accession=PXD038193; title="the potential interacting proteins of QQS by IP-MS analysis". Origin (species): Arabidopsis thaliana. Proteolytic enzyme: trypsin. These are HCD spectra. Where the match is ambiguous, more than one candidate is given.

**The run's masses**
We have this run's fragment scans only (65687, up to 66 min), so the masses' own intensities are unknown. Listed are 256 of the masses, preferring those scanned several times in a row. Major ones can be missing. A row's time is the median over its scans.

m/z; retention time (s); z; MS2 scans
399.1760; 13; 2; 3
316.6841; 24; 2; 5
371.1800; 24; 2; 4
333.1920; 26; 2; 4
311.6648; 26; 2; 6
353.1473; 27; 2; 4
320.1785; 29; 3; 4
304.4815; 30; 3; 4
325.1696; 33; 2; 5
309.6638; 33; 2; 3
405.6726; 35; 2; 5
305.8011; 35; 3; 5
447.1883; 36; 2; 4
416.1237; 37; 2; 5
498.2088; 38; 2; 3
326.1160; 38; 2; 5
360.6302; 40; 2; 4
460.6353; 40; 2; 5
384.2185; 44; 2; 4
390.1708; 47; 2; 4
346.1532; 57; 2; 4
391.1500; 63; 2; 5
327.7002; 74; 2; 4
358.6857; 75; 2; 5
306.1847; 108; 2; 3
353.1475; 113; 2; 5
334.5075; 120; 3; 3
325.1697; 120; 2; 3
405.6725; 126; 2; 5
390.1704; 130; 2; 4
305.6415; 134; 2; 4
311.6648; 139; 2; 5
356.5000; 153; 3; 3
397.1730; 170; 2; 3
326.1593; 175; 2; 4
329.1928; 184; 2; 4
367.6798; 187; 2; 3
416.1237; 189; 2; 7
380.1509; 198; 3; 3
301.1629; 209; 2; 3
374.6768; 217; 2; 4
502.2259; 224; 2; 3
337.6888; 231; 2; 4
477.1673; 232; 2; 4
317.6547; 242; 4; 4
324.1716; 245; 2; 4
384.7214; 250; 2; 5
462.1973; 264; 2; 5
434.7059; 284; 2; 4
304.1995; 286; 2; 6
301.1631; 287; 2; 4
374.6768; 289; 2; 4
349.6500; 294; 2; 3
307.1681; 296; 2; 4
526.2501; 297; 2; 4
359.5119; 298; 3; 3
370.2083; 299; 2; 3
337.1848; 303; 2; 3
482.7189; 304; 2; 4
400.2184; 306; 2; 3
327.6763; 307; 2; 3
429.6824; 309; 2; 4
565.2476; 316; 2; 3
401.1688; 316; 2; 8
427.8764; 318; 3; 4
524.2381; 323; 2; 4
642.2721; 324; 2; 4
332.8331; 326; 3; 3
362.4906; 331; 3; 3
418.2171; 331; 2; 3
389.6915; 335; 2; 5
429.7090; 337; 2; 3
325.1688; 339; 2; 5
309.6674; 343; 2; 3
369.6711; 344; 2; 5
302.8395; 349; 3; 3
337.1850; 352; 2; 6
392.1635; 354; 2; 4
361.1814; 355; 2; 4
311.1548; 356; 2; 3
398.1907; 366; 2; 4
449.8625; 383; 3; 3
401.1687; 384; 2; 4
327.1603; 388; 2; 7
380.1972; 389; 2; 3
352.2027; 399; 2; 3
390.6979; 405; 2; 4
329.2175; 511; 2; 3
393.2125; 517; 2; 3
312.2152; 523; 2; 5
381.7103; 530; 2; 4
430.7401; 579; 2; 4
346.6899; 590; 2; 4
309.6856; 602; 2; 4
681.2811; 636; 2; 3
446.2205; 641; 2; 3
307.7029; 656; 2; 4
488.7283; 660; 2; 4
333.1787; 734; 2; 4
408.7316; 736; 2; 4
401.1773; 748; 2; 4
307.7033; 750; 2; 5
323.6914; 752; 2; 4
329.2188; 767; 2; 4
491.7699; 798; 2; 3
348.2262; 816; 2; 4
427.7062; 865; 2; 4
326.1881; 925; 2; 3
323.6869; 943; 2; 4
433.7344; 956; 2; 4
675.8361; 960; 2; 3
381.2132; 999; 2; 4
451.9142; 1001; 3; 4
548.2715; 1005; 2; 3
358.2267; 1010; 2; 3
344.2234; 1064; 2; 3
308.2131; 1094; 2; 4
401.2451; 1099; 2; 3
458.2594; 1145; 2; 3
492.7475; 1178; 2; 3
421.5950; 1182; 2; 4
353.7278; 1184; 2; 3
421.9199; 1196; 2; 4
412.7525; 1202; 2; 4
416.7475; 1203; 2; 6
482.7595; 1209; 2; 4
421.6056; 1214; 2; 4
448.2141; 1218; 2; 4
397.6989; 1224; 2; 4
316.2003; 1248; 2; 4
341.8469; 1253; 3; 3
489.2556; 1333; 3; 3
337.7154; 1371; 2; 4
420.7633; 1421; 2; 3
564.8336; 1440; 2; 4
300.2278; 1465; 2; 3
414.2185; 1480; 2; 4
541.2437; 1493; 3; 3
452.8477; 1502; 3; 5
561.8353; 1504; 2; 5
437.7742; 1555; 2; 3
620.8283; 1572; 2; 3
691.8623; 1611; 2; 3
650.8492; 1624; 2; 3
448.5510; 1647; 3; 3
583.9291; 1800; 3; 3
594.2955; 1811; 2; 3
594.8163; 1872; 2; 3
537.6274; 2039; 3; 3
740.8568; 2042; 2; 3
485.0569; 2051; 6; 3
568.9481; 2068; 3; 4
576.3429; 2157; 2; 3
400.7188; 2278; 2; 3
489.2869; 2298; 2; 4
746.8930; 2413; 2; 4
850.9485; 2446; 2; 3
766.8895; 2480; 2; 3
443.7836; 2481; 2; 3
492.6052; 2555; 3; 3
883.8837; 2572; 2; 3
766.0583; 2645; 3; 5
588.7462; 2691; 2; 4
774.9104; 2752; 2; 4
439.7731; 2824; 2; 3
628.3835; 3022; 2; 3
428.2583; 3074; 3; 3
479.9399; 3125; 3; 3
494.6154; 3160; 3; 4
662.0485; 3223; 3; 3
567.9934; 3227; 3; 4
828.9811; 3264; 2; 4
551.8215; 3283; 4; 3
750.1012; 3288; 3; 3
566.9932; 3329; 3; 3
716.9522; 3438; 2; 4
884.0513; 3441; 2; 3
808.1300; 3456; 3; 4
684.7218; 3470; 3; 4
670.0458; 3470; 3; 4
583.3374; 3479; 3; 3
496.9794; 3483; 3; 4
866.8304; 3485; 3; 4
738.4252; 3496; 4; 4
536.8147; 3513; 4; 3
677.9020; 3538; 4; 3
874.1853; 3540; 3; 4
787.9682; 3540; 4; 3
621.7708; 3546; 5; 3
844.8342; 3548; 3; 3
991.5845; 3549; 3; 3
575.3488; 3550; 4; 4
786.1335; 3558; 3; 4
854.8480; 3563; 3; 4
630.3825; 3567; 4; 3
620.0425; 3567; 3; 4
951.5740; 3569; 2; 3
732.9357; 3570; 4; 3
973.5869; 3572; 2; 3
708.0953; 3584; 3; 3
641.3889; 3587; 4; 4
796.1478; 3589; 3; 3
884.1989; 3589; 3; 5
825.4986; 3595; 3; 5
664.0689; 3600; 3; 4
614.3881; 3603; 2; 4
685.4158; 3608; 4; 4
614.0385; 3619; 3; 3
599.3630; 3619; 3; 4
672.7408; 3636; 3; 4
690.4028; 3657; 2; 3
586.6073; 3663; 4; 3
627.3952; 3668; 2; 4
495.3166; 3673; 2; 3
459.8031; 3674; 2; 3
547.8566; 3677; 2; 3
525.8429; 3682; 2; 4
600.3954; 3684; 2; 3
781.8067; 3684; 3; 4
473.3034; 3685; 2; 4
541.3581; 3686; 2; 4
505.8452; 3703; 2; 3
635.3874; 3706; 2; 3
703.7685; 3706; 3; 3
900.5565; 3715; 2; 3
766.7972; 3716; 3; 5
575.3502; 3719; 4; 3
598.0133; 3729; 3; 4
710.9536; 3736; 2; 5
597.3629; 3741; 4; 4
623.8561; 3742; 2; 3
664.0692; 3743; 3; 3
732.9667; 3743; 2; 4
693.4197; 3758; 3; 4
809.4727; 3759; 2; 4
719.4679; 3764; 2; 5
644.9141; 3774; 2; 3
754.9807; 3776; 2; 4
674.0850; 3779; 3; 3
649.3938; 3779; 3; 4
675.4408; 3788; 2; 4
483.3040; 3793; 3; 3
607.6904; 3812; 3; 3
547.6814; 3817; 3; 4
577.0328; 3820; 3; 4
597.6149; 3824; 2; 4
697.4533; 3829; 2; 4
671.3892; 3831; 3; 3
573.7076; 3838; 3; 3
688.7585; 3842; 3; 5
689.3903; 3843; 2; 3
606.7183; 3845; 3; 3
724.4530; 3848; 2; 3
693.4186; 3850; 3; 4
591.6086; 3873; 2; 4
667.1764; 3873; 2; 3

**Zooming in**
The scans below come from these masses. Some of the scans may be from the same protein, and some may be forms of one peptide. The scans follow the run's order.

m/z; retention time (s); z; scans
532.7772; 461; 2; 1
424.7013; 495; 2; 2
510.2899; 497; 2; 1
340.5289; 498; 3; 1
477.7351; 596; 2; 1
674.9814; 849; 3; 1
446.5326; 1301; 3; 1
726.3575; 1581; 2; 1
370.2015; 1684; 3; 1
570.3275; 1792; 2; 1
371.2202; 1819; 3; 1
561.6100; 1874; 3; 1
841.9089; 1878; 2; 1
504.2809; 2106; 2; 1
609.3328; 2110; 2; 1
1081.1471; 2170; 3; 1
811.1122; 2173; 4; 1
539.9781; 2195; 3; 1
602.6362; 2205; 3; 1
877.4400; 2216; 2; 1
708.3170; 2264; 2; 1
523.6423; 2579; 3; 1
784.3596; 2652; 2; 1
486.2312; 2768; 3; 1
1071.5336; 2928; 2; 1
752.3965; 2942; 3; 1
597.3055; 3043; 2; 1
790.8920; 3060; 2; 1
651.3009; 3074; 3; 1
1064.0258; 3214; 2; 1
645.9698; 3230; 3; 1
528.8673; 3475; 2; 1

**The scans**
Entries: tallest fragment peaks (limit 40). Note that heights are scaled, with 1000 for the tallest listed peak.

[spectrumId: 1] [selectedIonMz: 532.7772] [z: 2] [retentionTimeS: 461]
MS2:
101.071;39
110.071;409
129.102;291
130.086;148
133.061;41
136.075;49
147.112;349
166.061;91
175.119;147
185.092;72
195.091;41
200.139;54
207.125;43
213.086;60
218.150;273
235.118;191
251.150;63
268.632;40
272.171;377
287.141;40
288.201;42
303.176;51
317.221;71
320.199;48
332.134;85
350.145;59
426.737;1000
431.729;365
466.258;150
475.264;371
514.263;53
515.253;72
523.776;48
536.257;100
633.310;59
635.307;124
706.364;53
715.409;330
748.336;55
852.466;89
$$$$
Peptide matches:
1) DPHGNVQVAK [0.99]
Ions assigned: Imm-Q 101.071, Imm-H 110.071, y1-18 129.102, y1-17 130.086, y1 147.112, a2 185.092, y2-18 200.139, int. PH-28 207.125, b2 213.086, y2 218.150, int. PH 235.118, y3 317.221, b3-18 332.134, b3 350.145, y8(2+) 426.737, y9(2+) 475.264, prec-18(2+) 523.776, int. PHGNVQ 633.310, y7 715.409, b7 748.336, y8 852.466

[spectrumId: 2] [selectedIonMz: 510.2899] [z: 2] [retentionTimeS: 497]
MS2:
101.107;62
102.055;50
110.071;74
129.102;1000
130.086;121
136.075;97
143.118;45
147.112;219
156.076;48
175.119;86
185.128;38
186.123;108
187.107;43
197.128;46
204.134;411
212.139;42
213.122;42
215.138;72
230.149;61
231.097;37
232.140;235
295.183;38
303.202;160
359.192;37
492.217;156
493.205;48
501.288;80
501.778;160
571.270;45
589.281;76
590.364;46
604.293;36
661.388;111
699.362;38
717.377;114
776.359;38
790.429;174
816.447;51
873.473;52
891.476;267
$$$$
Peptide matches:
1) KTEASSLVGK [0.99]
Ions assigned: a1 101.107, Imm-E 102.055, y1-18 129.102, y1-17 130.086, y1 147.112, y2-18 186.123, y2-17 187.107, y2 204.134, b2-18 212.139, b2-17 213.122, b2 230.149, int. TE 231.097, y3 303.202, b3 359.192, prec-18(2+) 501.288, prec-17(2+) 501.778, b6 604.293, y7 661.388, b7-18 699.362, b7 717.377, y8 790.429, b8 816.447, b9 873.473, y9 891.476

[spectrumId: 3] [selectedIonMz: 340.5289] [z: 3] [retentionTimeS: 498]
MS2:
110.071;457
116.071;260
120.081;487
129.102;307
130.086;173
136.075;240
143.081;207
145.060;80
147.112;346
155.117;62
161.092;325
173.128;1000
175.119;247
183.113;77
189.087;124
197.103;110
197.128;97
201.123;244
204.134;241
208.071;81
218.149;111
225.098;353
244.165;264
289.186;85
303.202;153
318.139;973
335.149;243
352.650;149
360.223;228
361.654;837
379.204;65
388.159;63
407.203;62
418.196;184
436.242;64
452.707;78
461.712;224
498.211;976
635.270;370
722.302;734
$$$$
The same neutral mass as scan 2, at another charge and at about the same time. The peaks in common include scan 2's y1, y2 and y3.
Peptide matches:
1) KTEASSLVGK [0.90]
Ions assigned: y1-18 129.102, y1-17 130.086, y1 147.112, y2 204.134, y3 303.202

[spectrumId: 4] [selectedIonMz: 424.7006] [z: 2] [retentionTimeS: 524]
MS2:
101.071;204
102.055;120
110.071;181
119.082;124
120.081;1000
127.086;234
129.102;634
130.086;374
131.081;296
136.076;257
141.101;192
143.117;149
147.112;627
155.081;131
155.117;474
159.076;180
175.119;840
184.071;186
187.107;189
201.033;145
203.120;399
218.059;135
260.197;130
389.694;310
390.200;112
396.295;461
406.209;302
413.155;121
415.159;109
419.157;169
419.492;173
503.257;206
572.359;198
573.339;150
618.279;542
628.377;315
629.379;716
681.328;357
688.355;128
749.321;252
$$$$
Peptide matches:
1) VMDVNDR [0.80]
Ions assigned: y1 175.119, a2 203.120, y4 503.257, y5 618.279, y6 749.321

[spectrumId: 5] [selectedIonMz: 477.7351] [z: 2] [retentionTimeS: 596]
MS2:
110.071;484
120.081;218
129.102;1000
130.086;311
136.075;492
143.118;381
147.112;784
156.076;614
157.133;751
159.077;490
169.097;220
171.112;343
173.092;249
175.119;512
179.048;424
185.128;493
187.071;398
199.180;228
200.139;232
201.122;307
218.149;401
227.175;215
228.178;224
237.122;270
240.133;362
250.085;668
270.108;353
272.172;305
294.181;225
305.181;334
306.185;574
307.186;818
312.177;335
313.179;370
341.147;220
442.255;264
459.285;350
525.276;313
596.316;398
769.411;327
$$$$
Peptide matches:
1) DATAAGVNVH [0.85]
Ions assigned: Imm-H 110.071, y1 156.076, a2 159.077, b2 187.071, b3-18 270.108, b4-18 341.147, y5 525.276, y6 596.316

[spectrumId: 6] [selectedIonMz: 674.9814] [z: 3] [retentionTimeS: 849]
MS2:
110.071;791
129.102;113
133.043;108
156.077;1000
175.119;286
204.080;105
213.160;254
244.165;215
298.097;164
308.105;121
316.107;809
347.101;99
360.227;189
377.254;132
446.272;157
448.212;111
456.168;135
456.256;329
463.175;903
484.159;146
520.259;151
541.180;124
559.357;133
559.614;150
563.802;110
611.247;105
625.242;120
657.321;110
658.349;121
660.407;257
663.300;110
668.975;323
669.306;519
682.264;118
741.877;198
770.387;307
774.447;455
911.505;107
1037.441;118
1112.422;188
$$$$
Peptide matches: no peptide assigned

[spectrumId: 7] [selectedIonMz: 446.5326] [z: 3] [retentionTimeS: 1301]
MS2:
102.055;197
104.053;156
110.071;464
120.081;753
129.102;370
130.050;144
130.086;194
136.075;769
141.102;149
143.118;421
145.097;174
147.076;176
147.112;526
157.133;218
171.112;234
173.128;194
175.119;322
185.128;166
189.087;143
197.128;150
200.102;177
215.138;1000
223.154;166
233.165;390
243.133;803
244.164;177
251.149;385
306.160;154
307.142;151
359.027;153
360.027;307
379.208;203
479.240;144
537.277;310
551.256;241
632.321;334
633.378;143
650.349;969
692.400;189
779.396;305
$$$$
Peptide matches:
1) HLPMYDEMSSK [0.90]
Ions assigned: Imm-E 102.055, Imm-M 104.053, Imm-H 110.071, y1-18 129.102, y1-17 130.086, Imm-Y 136.075, y1 147.112, a2 223.154, b2 251.149, b4 479.240

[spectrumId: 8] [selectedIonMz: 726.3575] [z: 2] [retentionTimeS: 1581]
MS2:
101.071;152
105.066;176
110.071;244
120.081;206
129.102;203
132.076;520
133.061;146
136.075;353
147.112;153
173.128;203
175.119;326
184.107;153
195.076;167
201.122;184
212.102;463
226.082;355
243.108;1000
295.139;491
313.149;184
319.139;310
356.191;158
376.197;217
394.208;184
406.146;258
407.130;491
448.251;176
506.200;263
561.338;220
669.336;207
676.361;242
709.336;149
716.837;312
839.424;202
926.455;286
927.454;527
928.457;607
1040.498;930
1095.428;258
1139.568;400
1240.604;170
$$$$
Peptide matches:
1) NPTVNSYDLSSVR [0.99]
Ions assigned: Imm-Y 136.075, int. TV-28 173.128, y1 175.119, a2 184.107, b2-17 195.076, int. TV 201.122, b2 212.102, b3-18 295.139, b3 313.149, b4-18 394.208, y4 448.251, y5 561.338, y12(2+) 669.336, y6 676.361, y7 839.424, y8 926.455, y9 1040.498, y10 1139.568, y11 1240.604

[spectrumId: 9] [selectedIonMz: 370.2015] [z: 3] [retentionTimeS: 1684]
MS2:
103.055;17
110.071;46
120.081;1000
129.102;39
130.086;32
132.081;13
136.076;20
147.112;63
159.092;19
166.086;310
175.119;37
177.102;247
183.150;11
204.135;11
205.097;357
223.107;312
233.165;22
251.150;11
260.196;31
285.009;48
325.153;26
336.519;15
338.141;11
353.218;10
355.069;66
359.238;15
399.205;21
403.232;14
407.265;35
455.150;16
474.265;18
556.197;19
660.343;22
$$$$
Peptide matches:
1) TPLHWAIDR [0.90]
Ions assigned: Imm-H 110.071, Imm-W 159.092, y1 175.119, y8(3+) 336.519, y6(2+) 399.205, y3 403.232, y4 474.265, y5 660.343

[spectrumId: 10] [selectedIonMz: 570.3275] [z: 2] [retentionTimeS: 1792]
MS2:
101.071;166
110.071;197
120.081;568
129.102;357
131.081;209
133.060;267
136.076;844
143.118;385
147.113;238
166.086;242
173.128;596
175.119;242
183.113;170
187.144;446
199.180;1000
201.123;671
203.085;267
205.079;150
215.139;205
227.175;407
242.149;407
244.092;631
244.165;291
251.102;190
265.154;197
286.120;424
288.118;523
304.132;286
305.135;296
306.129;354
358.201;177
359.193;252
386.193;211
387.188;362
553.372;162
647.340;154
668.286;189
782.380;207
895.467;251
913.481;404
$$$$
Peptide matches:
1) LIAC[+57.0215]EPVLPK [0.90]
Ions assigned: y1-18 129.102, y1 147.113, a2 199.180, b2 227.175, y2 244.165, y5 553.372, y8-18 895.467, y8 913.481

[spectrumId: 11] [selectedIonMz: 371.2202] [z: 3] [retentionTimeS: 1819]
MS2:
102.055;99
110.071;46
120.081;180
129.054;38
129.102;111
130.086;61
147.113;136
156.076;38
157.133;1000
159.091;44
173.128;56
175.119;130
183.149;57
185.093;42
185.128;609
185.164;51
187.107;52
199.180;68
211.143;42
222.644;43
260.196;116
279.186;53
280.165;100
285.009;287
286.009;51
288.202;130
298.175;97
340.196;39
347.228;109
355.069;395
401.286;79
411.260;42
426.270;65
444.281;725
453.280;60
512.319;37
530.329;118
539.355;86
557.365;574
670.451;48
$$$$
Peptide matches:
1) KPNLEEILR [0.90]
Ions assigned: Imm-E 102.055, y1 175.119, y2 288.202, b3 340.196, y3 401.286, b4 453.280, y4-18 512.319, y4 530.329

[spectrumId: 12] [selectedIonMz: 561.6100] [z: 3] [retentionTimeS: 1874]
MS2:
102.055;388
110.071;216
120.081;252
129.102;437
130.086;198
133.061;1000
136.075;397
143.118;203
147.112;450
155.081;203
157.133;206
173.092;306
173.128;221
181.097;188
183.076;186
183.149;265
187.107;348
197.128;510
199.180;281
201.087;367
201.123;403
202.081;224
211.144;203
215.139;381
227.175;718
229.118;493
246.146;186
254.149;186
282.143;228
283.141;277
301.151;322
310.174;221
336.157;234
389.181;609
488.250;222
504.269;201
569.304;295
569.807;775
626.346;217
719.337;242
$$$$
Peptide matches:
1) EIDEHLLAEEEEVK [0.60]
Ions assigned: a1 102.055, Imm-H 110.071, y1-18 129.102, y1-17 130.086, y1 147.112, a2 215.139, y4 504.269, b6-18 719.337

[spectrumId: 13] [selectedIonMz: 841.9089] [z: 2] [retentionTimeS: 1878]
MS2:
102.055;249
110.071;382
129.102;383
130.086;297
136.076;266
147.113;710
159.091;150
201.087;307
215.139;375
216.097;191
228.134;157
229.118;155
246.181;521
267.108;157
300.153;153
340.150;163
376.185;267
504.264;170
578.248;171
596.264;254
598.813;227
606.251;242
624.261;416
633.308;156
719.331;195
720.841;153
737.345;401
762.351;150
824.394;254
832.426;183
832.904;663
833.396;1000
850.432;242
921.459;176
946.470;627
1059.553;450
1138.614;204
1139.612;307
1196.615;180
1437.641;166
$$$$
Peptide matches:
1) EIDEHLLAEEEEVK [0.99]
Ions assigned: a1 102.055, Imm-H 110.071, y1-18 129.102, y1-17 130.086, y1 147.113, int. AE 201.087, a2 215.139, int. ID 229.118, y2 246.181, int. EH 267.108, b3-18 340.150, y4 504.264, a5 596.264, y10(2+) 598.813, b5-18 606.251, b5 624.261, y5 633.308, b12(2+) 719.331, y12(2+) 720.841, b6 737.345, y6 762.351, b7-18 832.426, prec-18(2+) 832.904, y7 833.396, b7 850.432, b8 921.459, y8 946.470, y9 1059.553, y10 1196.615, b12 1437.641

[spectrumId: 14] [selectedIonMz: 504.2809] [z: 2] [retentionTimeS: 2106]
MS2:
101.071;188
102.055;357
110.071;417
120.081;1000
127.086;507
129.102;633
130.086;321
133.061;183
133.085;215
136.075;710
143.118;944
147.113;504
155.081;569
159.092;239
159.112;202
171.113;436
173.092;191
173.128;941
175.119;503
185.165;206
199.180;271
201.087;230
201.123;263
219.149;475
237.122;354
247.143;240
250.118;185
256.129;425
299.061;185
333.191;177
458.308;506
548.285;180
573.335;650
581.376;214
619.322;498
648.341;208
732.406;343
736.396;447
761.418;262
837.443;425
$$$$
Peptide matches:
1) GLTYDGLLR [0.90]
Ions assigned: Imm-Y 136.075, a2 143.118, b2 171.113, y1 175.119, y4 458.308, y5 573.335, y6 736.396, y7 837.443

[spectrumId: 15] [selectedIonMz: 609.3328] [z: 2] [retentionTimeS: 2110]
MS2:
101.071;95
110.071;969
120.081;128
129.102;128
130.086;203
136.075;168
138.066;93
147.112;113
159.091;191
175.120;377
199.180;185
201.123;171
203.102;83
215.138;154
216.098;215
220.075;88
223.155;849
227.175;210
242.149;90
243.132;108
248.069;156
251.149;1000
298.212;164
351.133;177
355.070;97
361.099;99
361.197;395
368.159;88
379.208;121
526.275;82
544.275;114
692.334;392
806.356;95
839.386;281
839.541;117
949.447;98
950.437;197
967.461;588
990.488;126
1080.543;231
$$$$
Peptide matches:
1) ILALLDDSGSGR at M+1 [0.40]
Ions assigned: y1 175.120, a2 199.180, b2 227.175, b3 298.212, y8 806.356, y10 990.488

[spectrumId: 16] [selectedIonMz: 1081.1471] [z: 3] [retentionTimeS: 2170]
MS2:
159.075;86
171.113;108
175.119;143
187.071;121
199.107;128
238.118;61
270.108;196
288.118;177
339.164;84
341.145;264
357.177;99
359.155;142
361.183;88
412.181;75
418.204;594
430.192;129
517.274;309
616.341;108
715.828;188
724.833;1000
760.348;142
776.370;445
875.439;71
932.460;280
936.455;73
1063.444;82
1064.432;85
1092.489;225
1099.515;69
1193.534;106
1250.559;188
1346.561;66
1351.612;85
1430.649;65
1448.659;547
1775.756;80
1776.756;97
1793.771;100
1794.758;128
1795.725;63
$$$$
Peptide matches:
1) DATAAGVNVHYYEDESAPTGTC[+57.0215]GVC[+57.0215]VVGGER [0.99]
Ions assigned: a2 159.075, int. PT-28 171.113, y1 175.119, b2 187.071, int. PT 199.107, b3-18 270.108, b3 288.118, b4-18 341.145, int. SAPT 357.177, b4 359.155, y3 361.183, b5-18 412.181, y4 418.204, b5 430.192, y5 517.274, y6 616.341, y14-18(2+) 715.828, y14(2+) 724.833, y15(2+) 760.348, y7 776.370, y8 875.439, y9 932.460, b10 936.455, y20-17(2+) 1063.444, y10 1092.489, b11 1099.515, y11 1193.534, y12 1250.559, y13 1351.612, y14-18 1430.649, y14 1448.659, b17-18 1775.756, b17-18 isotope 1776.756, b17 1793.771

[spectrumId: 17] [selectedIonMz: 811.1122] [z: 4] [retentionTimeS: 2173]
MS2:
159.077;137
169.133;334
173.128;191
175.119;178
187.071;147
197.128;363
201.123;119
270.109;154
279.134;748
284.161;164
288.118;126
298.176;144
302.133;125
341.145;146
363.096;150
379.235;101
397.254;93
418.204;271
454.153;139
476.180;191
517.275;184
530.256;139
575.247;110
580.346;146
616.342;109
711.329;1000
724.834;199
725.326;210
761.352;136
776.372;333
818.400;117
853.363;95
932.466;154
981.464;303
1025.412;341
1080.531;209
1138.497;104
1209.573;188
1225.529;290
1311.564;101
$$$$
Same neutral mass as scan 16, at another charge and at about the same time. The peaks in common include scan 16's b3, y1, y4, y5, y6, y7, y9 and y14(2+).
Peptide matches:
1) DATAAGVNVHYYEDESAPTGTC[+57.0215]GVC[+57.0215]VVGGER [0.90]
Ions assigned: a2 159.077, y1 175.119, b2 187.071, b3-18 270.109, b3 288.118, b4-18 341.145, y4 418.204, y5 517.275, y6 616.342, y14(2+) 724.834, y7 776.372, y9 932.466

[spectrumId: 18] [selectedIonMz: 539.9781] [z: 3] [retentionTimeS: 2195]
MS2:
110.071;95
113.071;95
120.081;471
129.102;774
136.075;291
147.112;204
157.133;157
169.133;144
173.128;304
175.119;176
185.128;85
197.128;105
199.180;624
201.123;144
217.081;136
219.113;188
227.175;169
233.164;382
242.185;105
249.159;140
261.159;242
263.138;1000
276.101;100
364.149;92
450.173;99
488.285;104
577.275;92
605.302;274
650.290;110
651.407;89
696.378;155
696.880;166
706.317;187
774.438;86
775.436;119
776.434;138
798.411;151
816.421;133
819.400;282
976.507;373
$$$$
Peptide matches:
1) LLSSLKPDTFQGAIK [0.60]
Ions assigned: Imm-F 120.081, y1-18 129.102, y1 147.112, a2 199.180, b2 227.175, y2-18 242.185, int. DTF 364.149, y13(2+) 696.378, y13(2+) isotope 696.880, y9 976.507

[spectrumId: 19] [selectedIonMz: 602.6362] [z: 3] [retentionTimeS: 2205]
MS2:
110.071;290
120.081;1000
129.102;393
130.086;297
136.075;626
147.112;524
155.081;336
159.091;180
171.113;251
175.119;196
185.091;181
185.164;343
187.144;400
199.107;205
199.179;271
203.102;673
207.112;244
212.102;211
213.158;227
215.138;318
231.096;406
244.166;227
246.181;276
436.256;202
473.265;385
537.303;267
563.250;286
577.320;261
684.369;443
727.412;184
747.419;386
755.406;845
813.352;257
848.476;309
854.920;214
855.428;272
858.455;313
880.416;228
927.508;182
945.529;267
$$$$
Peptide matches:
1) PGGPGSIVHWHLEYEK [0.45]
Ions assigned: Imm-H 110.071, y1-18 129.102, y1-17 130.086, Imm-Y 136.075, y1 147.112, b2 155.081, Imm-W 159.091, b3 212.102, y15(2+) 854.920, y15(2+) isotope 855.428

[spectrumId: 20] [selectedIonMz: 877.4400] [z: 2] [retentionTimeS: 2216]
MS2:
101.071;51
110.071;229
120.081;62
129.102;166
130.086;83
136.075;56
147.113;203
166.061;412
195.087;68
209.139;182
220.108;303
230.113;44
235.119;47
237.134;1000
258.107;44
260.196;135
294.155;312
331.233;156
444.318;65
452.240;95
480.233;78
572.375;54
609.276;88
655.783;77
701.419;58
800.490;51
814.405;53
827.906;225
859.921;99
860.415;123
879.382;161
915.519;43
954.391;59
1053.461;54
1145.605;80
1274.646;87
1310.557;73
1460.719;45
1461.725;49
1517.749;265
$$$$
Peptide matches:
1) VHGWETEDVEQIAIK [0.99]
Ions assigned: Imm-Q 101.071, Imm-H 110.071, y1-18 129.102, y1-17 130.086, y1 147.113, int. HG 195.087, a2 209.139, int. EQ-28 230.113, b2 237.134, int. EQ 258.107, y2 260.196, b3 294.155, y3 331.233, y4 444.318, a4 452.240, b4 480.233, y5 572.375, b5 609.276, b11(2+) 655.783, y6 701.419, y7 800.490, y14(2+) 827.906, y8 915.519, b8 954.391, b9 1053.461, y10 1145.605, y11 1274.646, b11 1310.557, y12 1460.719, y12 isotope 1461.725, y13 1517.749

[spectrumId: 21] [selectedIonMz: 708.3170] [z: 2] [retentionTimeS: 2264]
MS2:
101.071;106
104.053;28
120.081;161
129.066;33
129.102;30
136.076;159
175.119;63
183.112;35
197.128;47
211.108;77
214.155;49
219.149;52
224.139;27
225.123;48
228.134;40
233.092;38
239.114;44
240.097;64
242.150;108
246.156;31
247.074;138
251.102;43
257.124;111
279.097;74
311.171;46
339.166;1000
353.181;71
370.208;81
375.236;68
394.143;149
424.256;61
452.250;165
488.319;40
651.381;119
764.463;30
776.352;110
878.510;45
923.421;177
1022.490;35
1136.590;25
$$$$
Peptide matches:
1) MDFVFGNETEAR [0.99]
Ions assigned: Imm-M 104.053, Imm-F 120.081, y1 175.119, y2 246.156, b2 247.074, b3 394.143, y7 776.352, y8 923.421, y9 1022.490

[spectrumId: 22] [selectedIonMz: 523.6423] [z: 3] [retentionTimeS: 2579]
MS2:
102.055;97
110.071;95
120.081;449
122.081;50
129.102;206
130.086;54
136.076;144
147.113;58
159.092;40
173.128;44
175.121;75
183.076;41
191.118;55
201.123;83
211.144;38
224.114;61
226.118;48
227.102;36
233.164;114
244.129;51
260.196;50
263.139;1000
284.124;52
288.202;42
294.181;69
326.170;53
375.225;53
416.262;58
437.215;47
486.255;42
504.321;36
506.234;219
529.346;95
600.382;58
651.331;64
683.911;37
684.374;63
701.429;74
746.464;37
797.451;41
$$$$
Peptide matches:
1) TTLRPDLATALQIR [0.90]
Ions assigned: y1 175.121, y2 288.202, y3 416.262, y4 529.346, y5 600.382, y12(2+) 683.911, b6 684.374, y6 701.429, b7 797.451

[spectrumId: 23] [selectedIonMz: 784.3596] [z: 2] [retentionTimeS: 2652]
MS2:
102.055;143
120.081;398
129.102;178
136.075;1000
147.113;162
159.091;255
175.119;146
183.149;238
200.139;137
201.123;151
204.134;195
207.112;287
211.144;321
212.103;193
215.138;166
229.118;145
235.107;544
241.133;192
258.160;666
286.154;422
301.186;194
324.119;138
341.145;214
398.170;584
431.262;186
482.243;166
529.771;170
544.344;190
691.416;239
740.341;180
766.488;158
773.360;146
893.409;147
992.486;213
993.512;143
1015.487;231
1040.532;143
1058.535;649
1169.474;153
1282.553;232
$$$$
Peptide matches:
1) WVLTTWTDEEC[+57.0215]K [0.90]
Ions assigned: Imm-E 102.055, y1-18 129.102, y1 147.113, Imm-W 159.091, a2 258.160, b2 286.154, y9 1169.474, y10 1282.553
Probable second peptide in the scan: NPENVELYQFMGK, charge 2, m/z 784.87; its peaks: y2 204.134, b2 212.103, b3 341.145, y4 482.243, y6 773.360, y8 1015.487

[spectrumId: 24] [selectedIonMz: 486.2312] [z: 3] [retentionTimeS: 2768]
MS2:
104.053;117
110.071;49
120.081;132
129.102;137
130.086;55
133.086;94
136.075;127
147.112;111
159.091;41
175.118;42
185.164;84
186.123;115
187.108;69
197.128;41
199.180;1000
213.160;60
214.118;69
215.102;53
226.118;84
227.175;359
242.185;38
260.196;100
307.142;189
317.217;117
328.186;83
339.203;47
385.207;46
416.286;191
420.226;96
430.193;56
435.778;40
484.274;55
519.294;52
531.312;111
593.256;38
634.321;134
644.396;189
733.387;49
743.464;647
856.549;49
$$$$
Peptide matches:
1) NVTDYMVDVIC[+57.0215]K [0.99]
Ions assigned: Imm-M 104.053, y1-18 129.102, y1-17 130.086, Imm-Y 136.075, y1 147.112, a2 186.123, b2 214.118, y2 307.142, int. DVI 328.186, y3 420.226, b4 430.193, y4 519.294, b5 593.256, y5 634.321, y6 733.387

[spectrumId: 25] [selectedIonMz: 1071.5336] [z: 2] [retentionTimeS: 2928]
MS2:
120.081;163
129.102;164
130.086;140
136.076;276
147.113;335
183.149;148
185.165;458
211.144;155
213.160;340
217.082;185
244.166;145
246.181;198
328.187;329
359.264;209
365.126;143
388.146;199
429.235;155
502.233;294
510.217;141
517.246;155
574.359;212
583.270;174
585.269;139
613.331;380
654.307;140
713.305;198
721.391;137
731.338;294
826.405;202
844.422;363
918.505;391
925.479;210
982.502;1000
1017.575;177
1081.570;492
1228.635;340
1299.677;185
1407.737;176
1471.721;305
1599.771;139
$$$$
Peptide matches:
1) LVDTNGAGDAFVGGFM[+15.9949]SQLVK [0.99]
Ions assigned: Imm-F 120.081, y1-18 129.102, y1-17 130.086, y1 147.113, a2 185.165, b2 213.160, int. DT 217.082, y2 246.181, b3 328.187, y3 359.264, int. DTNG 388.146, b4 429.235, y5 574.359, b6-17 583.270, b7-17 654.307, y6 721.391, y9-64 918.505, y8 925.479, y9 982.502, y10-64 1017.575, y10 1081.570, y11 1228.635, y12 1299.677, y14 1471.721, y16 1599.771

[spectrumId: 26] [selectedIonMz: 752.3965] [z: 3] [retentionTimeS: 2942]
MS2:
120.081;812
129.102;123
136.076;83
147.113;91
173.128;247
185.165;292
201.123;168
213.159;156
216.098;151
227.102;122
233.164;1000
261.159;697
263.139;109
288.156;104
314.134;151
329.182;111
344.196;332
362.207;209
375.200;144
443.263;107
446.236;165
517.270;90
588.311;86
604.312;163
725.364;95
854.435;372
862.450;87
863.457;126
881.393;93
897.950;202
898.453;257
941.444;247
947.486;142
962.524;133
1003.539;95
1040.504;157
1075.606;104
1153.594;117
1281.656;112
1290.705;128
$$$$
Peptide matches:
1) FLTVSPESIQLVSEHAAANNK [0.99]
Ions assigned: Imm-F 120.081, y1-18 129.102, y1 147.113, int. TV-28 173.128, int. LV-28 185.165, int. TV 201.123, int. LV 213.159, int. PE 227.102, a2 233.164, b2 261.159, int. TVS 288.156, int. SPE 314.134, int. SIQ 329.182, b3-18 344.196, b3 362.207, y3 375.200, b4-18 443.263, y4 446.236, y5 517.270, y6 588.311, y7 725.364, y16(2+) 854.435, y17(2+) 897.950, y17(2+) isotope 898.453, y9 941.444, y18(2+) 947.486, y10 1040.504, y11 1153.594, y12 1281.656

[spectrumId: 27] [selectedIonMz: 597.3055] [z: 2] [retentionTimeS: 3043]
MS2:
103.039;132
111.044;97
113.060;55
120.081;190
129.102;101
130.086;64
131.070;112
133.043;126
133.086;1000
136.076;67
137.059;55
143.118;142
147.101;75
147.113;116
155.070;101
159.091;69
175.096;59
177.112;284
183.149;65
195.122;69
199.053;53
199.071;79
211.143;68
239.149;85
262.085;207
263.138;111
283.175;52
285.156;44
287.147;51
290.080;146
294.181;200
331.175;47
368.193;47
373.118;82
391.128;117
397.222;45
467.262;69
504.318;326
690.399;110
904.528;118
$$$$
Peptide matches:
1) C[+57.0215]ETLWPIFK [0.99]
Ions assigned: Imm-F 120.081, y1-18 129.102, y1-17 130.086, a1 133.043, y1 147.113, Imm-W 159.091, a2 262.085, b2 290.080, y2 294.181, b3-18 373.118, b3 391.128, int. LWP 397.222, y4 504.318, y5 690.399, y7 904.528

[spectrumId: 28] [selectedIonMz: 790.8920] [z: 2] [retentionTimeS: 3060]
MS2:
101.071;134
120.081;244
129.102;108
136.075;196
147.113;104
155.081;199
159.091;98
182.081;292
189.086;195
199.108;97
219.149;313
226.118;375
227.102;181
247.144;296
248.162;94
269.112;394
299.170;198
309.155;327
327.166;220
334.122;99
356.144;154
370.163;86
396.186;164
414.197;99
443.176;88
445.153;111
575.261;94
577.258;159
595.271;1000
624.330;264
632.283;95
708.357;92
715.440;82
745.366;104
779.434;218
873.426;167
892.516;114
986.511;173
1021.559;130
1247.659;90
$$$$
Peptide matches:
1) VAQWM[+15.9949]LQIPGATSY [0.98]
Ions assigned: Imm-Q 101.071, Imm-Y 136.075, Imm-W 159.091, y1 182.081, int. PGA 226.118, y2 269.112, b3 299.170, int. PGAT 327.166, y3 370.163, int. PGATS 414.197, int. QWM[+15.9949]L 575.261, y6-18 577.258, y6 595.271, b5 632.283, y7 708.357, b6 745.366, b7 873.426, b8 986.511

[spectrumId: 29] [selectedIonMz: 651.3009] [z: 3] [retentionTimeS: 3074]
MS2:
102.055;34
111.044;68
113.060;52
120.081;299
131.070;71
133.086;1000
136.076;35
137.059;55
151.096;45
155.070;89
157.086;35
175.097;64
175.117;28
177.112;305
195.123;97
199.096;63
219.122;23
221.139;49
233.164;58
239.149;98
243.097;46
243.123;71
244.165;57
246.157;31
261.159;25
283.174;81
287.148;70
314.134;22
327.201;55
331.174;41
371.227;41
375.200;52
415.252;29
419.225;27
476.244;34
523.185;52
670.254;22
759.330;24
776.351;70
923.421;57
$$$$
Against scan 21, this peptide measures about 536.26 Da heavier. Shared peaks include that scan's y1, y2, y7 and y8.
Peptide matches:
1) FLPYM[+15.9949]DFVFGNETEAR [0.90]
Ions assigned: Imm-E 102.055, Imm-F 120.081, Imm-Y 136.076, y1 175.117, a2 233.164, y2 246.157, b2 261.159, y3 375.200, y4 476.244, int. PYM[+15.9949]D 523.185, int. PYM[+15.9949]DF 670.254, y7-17 759.330, y7 776.351, y8 923.421

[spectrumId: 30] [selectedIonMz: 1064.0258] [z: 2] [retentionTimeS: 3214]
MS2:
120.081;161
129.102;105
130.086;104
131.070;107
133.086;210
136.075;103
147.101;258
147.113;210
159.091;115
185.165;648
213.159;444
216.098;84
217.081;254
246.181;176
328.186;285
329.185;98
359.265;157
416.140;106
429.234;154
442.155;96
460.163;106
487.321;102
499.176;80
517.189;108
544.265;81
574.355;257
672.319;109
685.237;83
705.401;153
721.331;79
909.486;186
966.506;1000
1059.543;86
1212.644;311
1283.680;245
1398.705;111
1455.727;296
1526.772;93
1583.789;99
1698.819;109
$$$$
Against scan 25, the neutral mass is about 15.02 Da lighter. Shared peaks include scan 25's b2, b3, b4, y1, y2, y3 and y5.
Peptide matches:
1) LVDTN[+0.9840]GAGDAFVGGFMSQLVK [0.99]
Ions assigned: Imm-F 120.081, y1-18 129.102, y1-17 130.086, y1 147.113, a2 185.165, b2 213.159, int. SQ 216.098, int. DT 217.081, y2 246.181, b3 328.186, y3 359.265, b4 429.234, y4 487.321, b5 544.265, y5 574.355, b7 672.319, y6 705.401, y8 909.486, y9 966.506, y11 1212.644, y12 1283.680, y13 1398.705, y14 1455.727, y15 1526.772, y16 1583.789, y17 1698.819

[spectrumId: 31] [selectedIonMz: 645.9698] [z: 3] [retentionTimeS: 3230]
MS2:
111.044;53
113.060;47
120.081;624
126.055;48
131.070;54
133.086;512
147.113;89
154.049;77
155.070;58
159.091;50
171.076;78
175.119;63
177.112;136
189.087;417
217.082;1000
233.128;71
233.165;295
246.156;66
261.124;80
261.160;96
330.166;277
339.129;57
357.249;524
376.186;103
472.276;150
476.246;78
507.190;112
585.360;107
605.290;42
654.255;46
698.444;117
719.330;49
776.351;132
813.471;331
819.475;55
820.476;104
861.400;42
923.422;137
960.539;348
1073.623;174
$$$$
Relative to scan 29, the neutral mass is about 15.99 Da lighter. Recurring here: that scan's b2, y1, y2, y4, y7 and y8.
Peptide matches:
1) FLPYMDFVFGNETEAR [0.99]
Ions assigned: Imm-F 120.081, y1 175.119, a2 233.165, y2 246.156, b2 261.160, y4 476.246, int. PYMD 507.190, y5 605.290, int. PYMDF 654.255, y6 719.330, y7 776.351, y8 923.422

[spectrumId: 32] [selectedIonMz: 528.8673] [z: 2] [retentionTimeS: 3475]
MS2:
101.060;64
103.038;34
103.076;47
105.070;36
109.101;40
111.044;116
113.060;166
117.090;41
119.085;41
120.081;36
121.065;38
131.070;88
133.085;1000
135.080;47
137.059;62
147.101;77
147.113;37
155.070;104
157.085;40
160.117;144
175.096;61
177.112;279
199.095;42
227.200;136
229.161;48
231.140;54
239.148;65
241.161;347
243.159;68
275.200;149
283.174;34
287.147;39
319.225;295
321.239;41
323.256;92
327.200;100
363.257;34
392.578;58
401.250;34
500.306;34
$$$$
Peptide matches: none found

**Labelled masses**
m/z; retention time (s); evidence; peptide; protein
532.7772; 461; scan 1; DPHGNVQVAK; PFP-BETA1 (or a close relative)
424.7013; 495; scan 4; VMDVNDR (uncertain); -
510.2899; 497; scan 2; KTEASSLVGK; MLP28
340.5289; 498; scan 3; KTEASSLVGK; MLP28
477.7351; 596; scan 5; DATAAGVNVH; ADK2
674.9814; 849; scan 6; unassigned; -
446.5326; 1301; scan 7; HLPMYDEMSSK; ADK2
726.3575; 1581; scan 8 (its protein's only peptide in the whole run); NPTVNSYDLSSVR; 4CL3 (rests on one peptide)
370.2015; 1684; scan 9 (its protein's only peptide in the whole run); TPLHWAIDR; ACBP1 (or a close relative) (rests on one peptide)
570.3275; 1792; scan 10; LIAC[+57.0215]EPVLPK; NANMT1
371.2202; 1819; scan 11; KPNLEEILR; At1g05150
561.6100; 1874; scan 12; EIDEHLLAEEEEVK (uncertain); MLP28, if the peptide is right
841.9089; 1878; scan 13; EIDEHLLAEEEEVK; MLP28
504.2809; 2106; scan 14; GLTYDGLLR; At1g05150
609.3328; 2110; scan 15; ILALLDDSGSGR at M+1 (only a guess); At1g05150, if the peptide is right
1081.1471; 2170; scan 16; DATAAGVNVHYYEDESAPTGTC[+57.0215]GVC[+57.0215]VVGGER; ADK2
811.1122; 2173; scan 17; DATAAGVNVHYYEDESAPTGTC[+57.0215]GVC[+57.0215]VVGGER; ADK2
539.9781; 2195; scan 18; LLSSLKPDTFQGAIK (uncertain); At1g05150, if the peptide is right
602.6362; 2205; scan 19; PGGPGSIVHWHLEYEK (only a guess); MLP28, if the peptide is right
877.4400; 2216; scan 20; VHGWETEDVEQIAIK; ADK2
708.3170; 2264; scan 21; MDFVFGNETEAR; ADK2
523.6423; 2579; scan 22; TTLRPDLATALQIR; At1g05150
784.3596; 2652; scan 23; WVLTTWTDEEC[+57.0215]K; NANMT1
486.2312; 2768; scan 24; NVTDYMVDVIC[+57.0215]K; PFP-BETA1
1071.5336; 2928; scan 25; LVDTNGAGDAFVGGFM[+15.9949]SQLVK; ADK2
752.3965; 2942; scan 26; FLTVSPESIQLVSEHAAANNK; ADK2
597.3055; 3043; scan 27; C[+57.0215]ETLWPIFK; hypothetical protein (A0A384L3G1)
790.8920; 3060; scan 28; VAQWM[+15.9949]LQIPGATSY; ADK2
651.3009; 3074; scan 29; FLPYM[+15.9949]DFVFGNETEAR; ADK2
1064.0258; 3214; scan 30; LVDTN[+0.9840]GAGDAFVGGFMSQLVK; ADK2
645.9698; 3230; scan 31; FLPYMDFVFGNETEAR; ADK2
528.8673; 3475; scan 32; unassigned; -

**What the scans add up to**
- Scans 1 and 24: 2 peptides of Pyrophosphate--fructose 6-phosphate 1-phosphotransferase subunit beta 1 (PFP-BETA1, Q8W4M5). These scans cover residues 309-320 and 394-403 of its 566 residues. 1 of the peptides could also come from a close relative.
- Scans 2, 3 and 13: 2 peptides of MLP-like protein 28 (MLP28, Q9SSK9). These scans cover residues 16-25 and 164-177 of its 335 residues. Scans 12 and 19 may belong here too.
- Scans 5, 7, 16, 17, 20, 21, 25, 26, 28, 29, 30 and 31: 9 peptides of Adenosine kinase 2 (ADK2, Q9LZG0). These scans cover residues 47-57, 74-87, 103-133, 171-191, 213-228, 233-247 and 292-312 of its 345 residues.
- Scans 10 and 23: 2 peptides of Nicotinate N-methyltransferase 1 (NANMT1, Q9SCP7). These scans cover residues 261-272 and 288-297 of its 359 residues.
- Scans 11, 14 and 22: 3 peptides of Uncharacterized TPR repeat-containing protein At1g05150 (At1g05150, O23052). These scans cover residues 69-77, 524-537 and 578-586 of its 808 residues. Scans 15 and 18 may belong here too.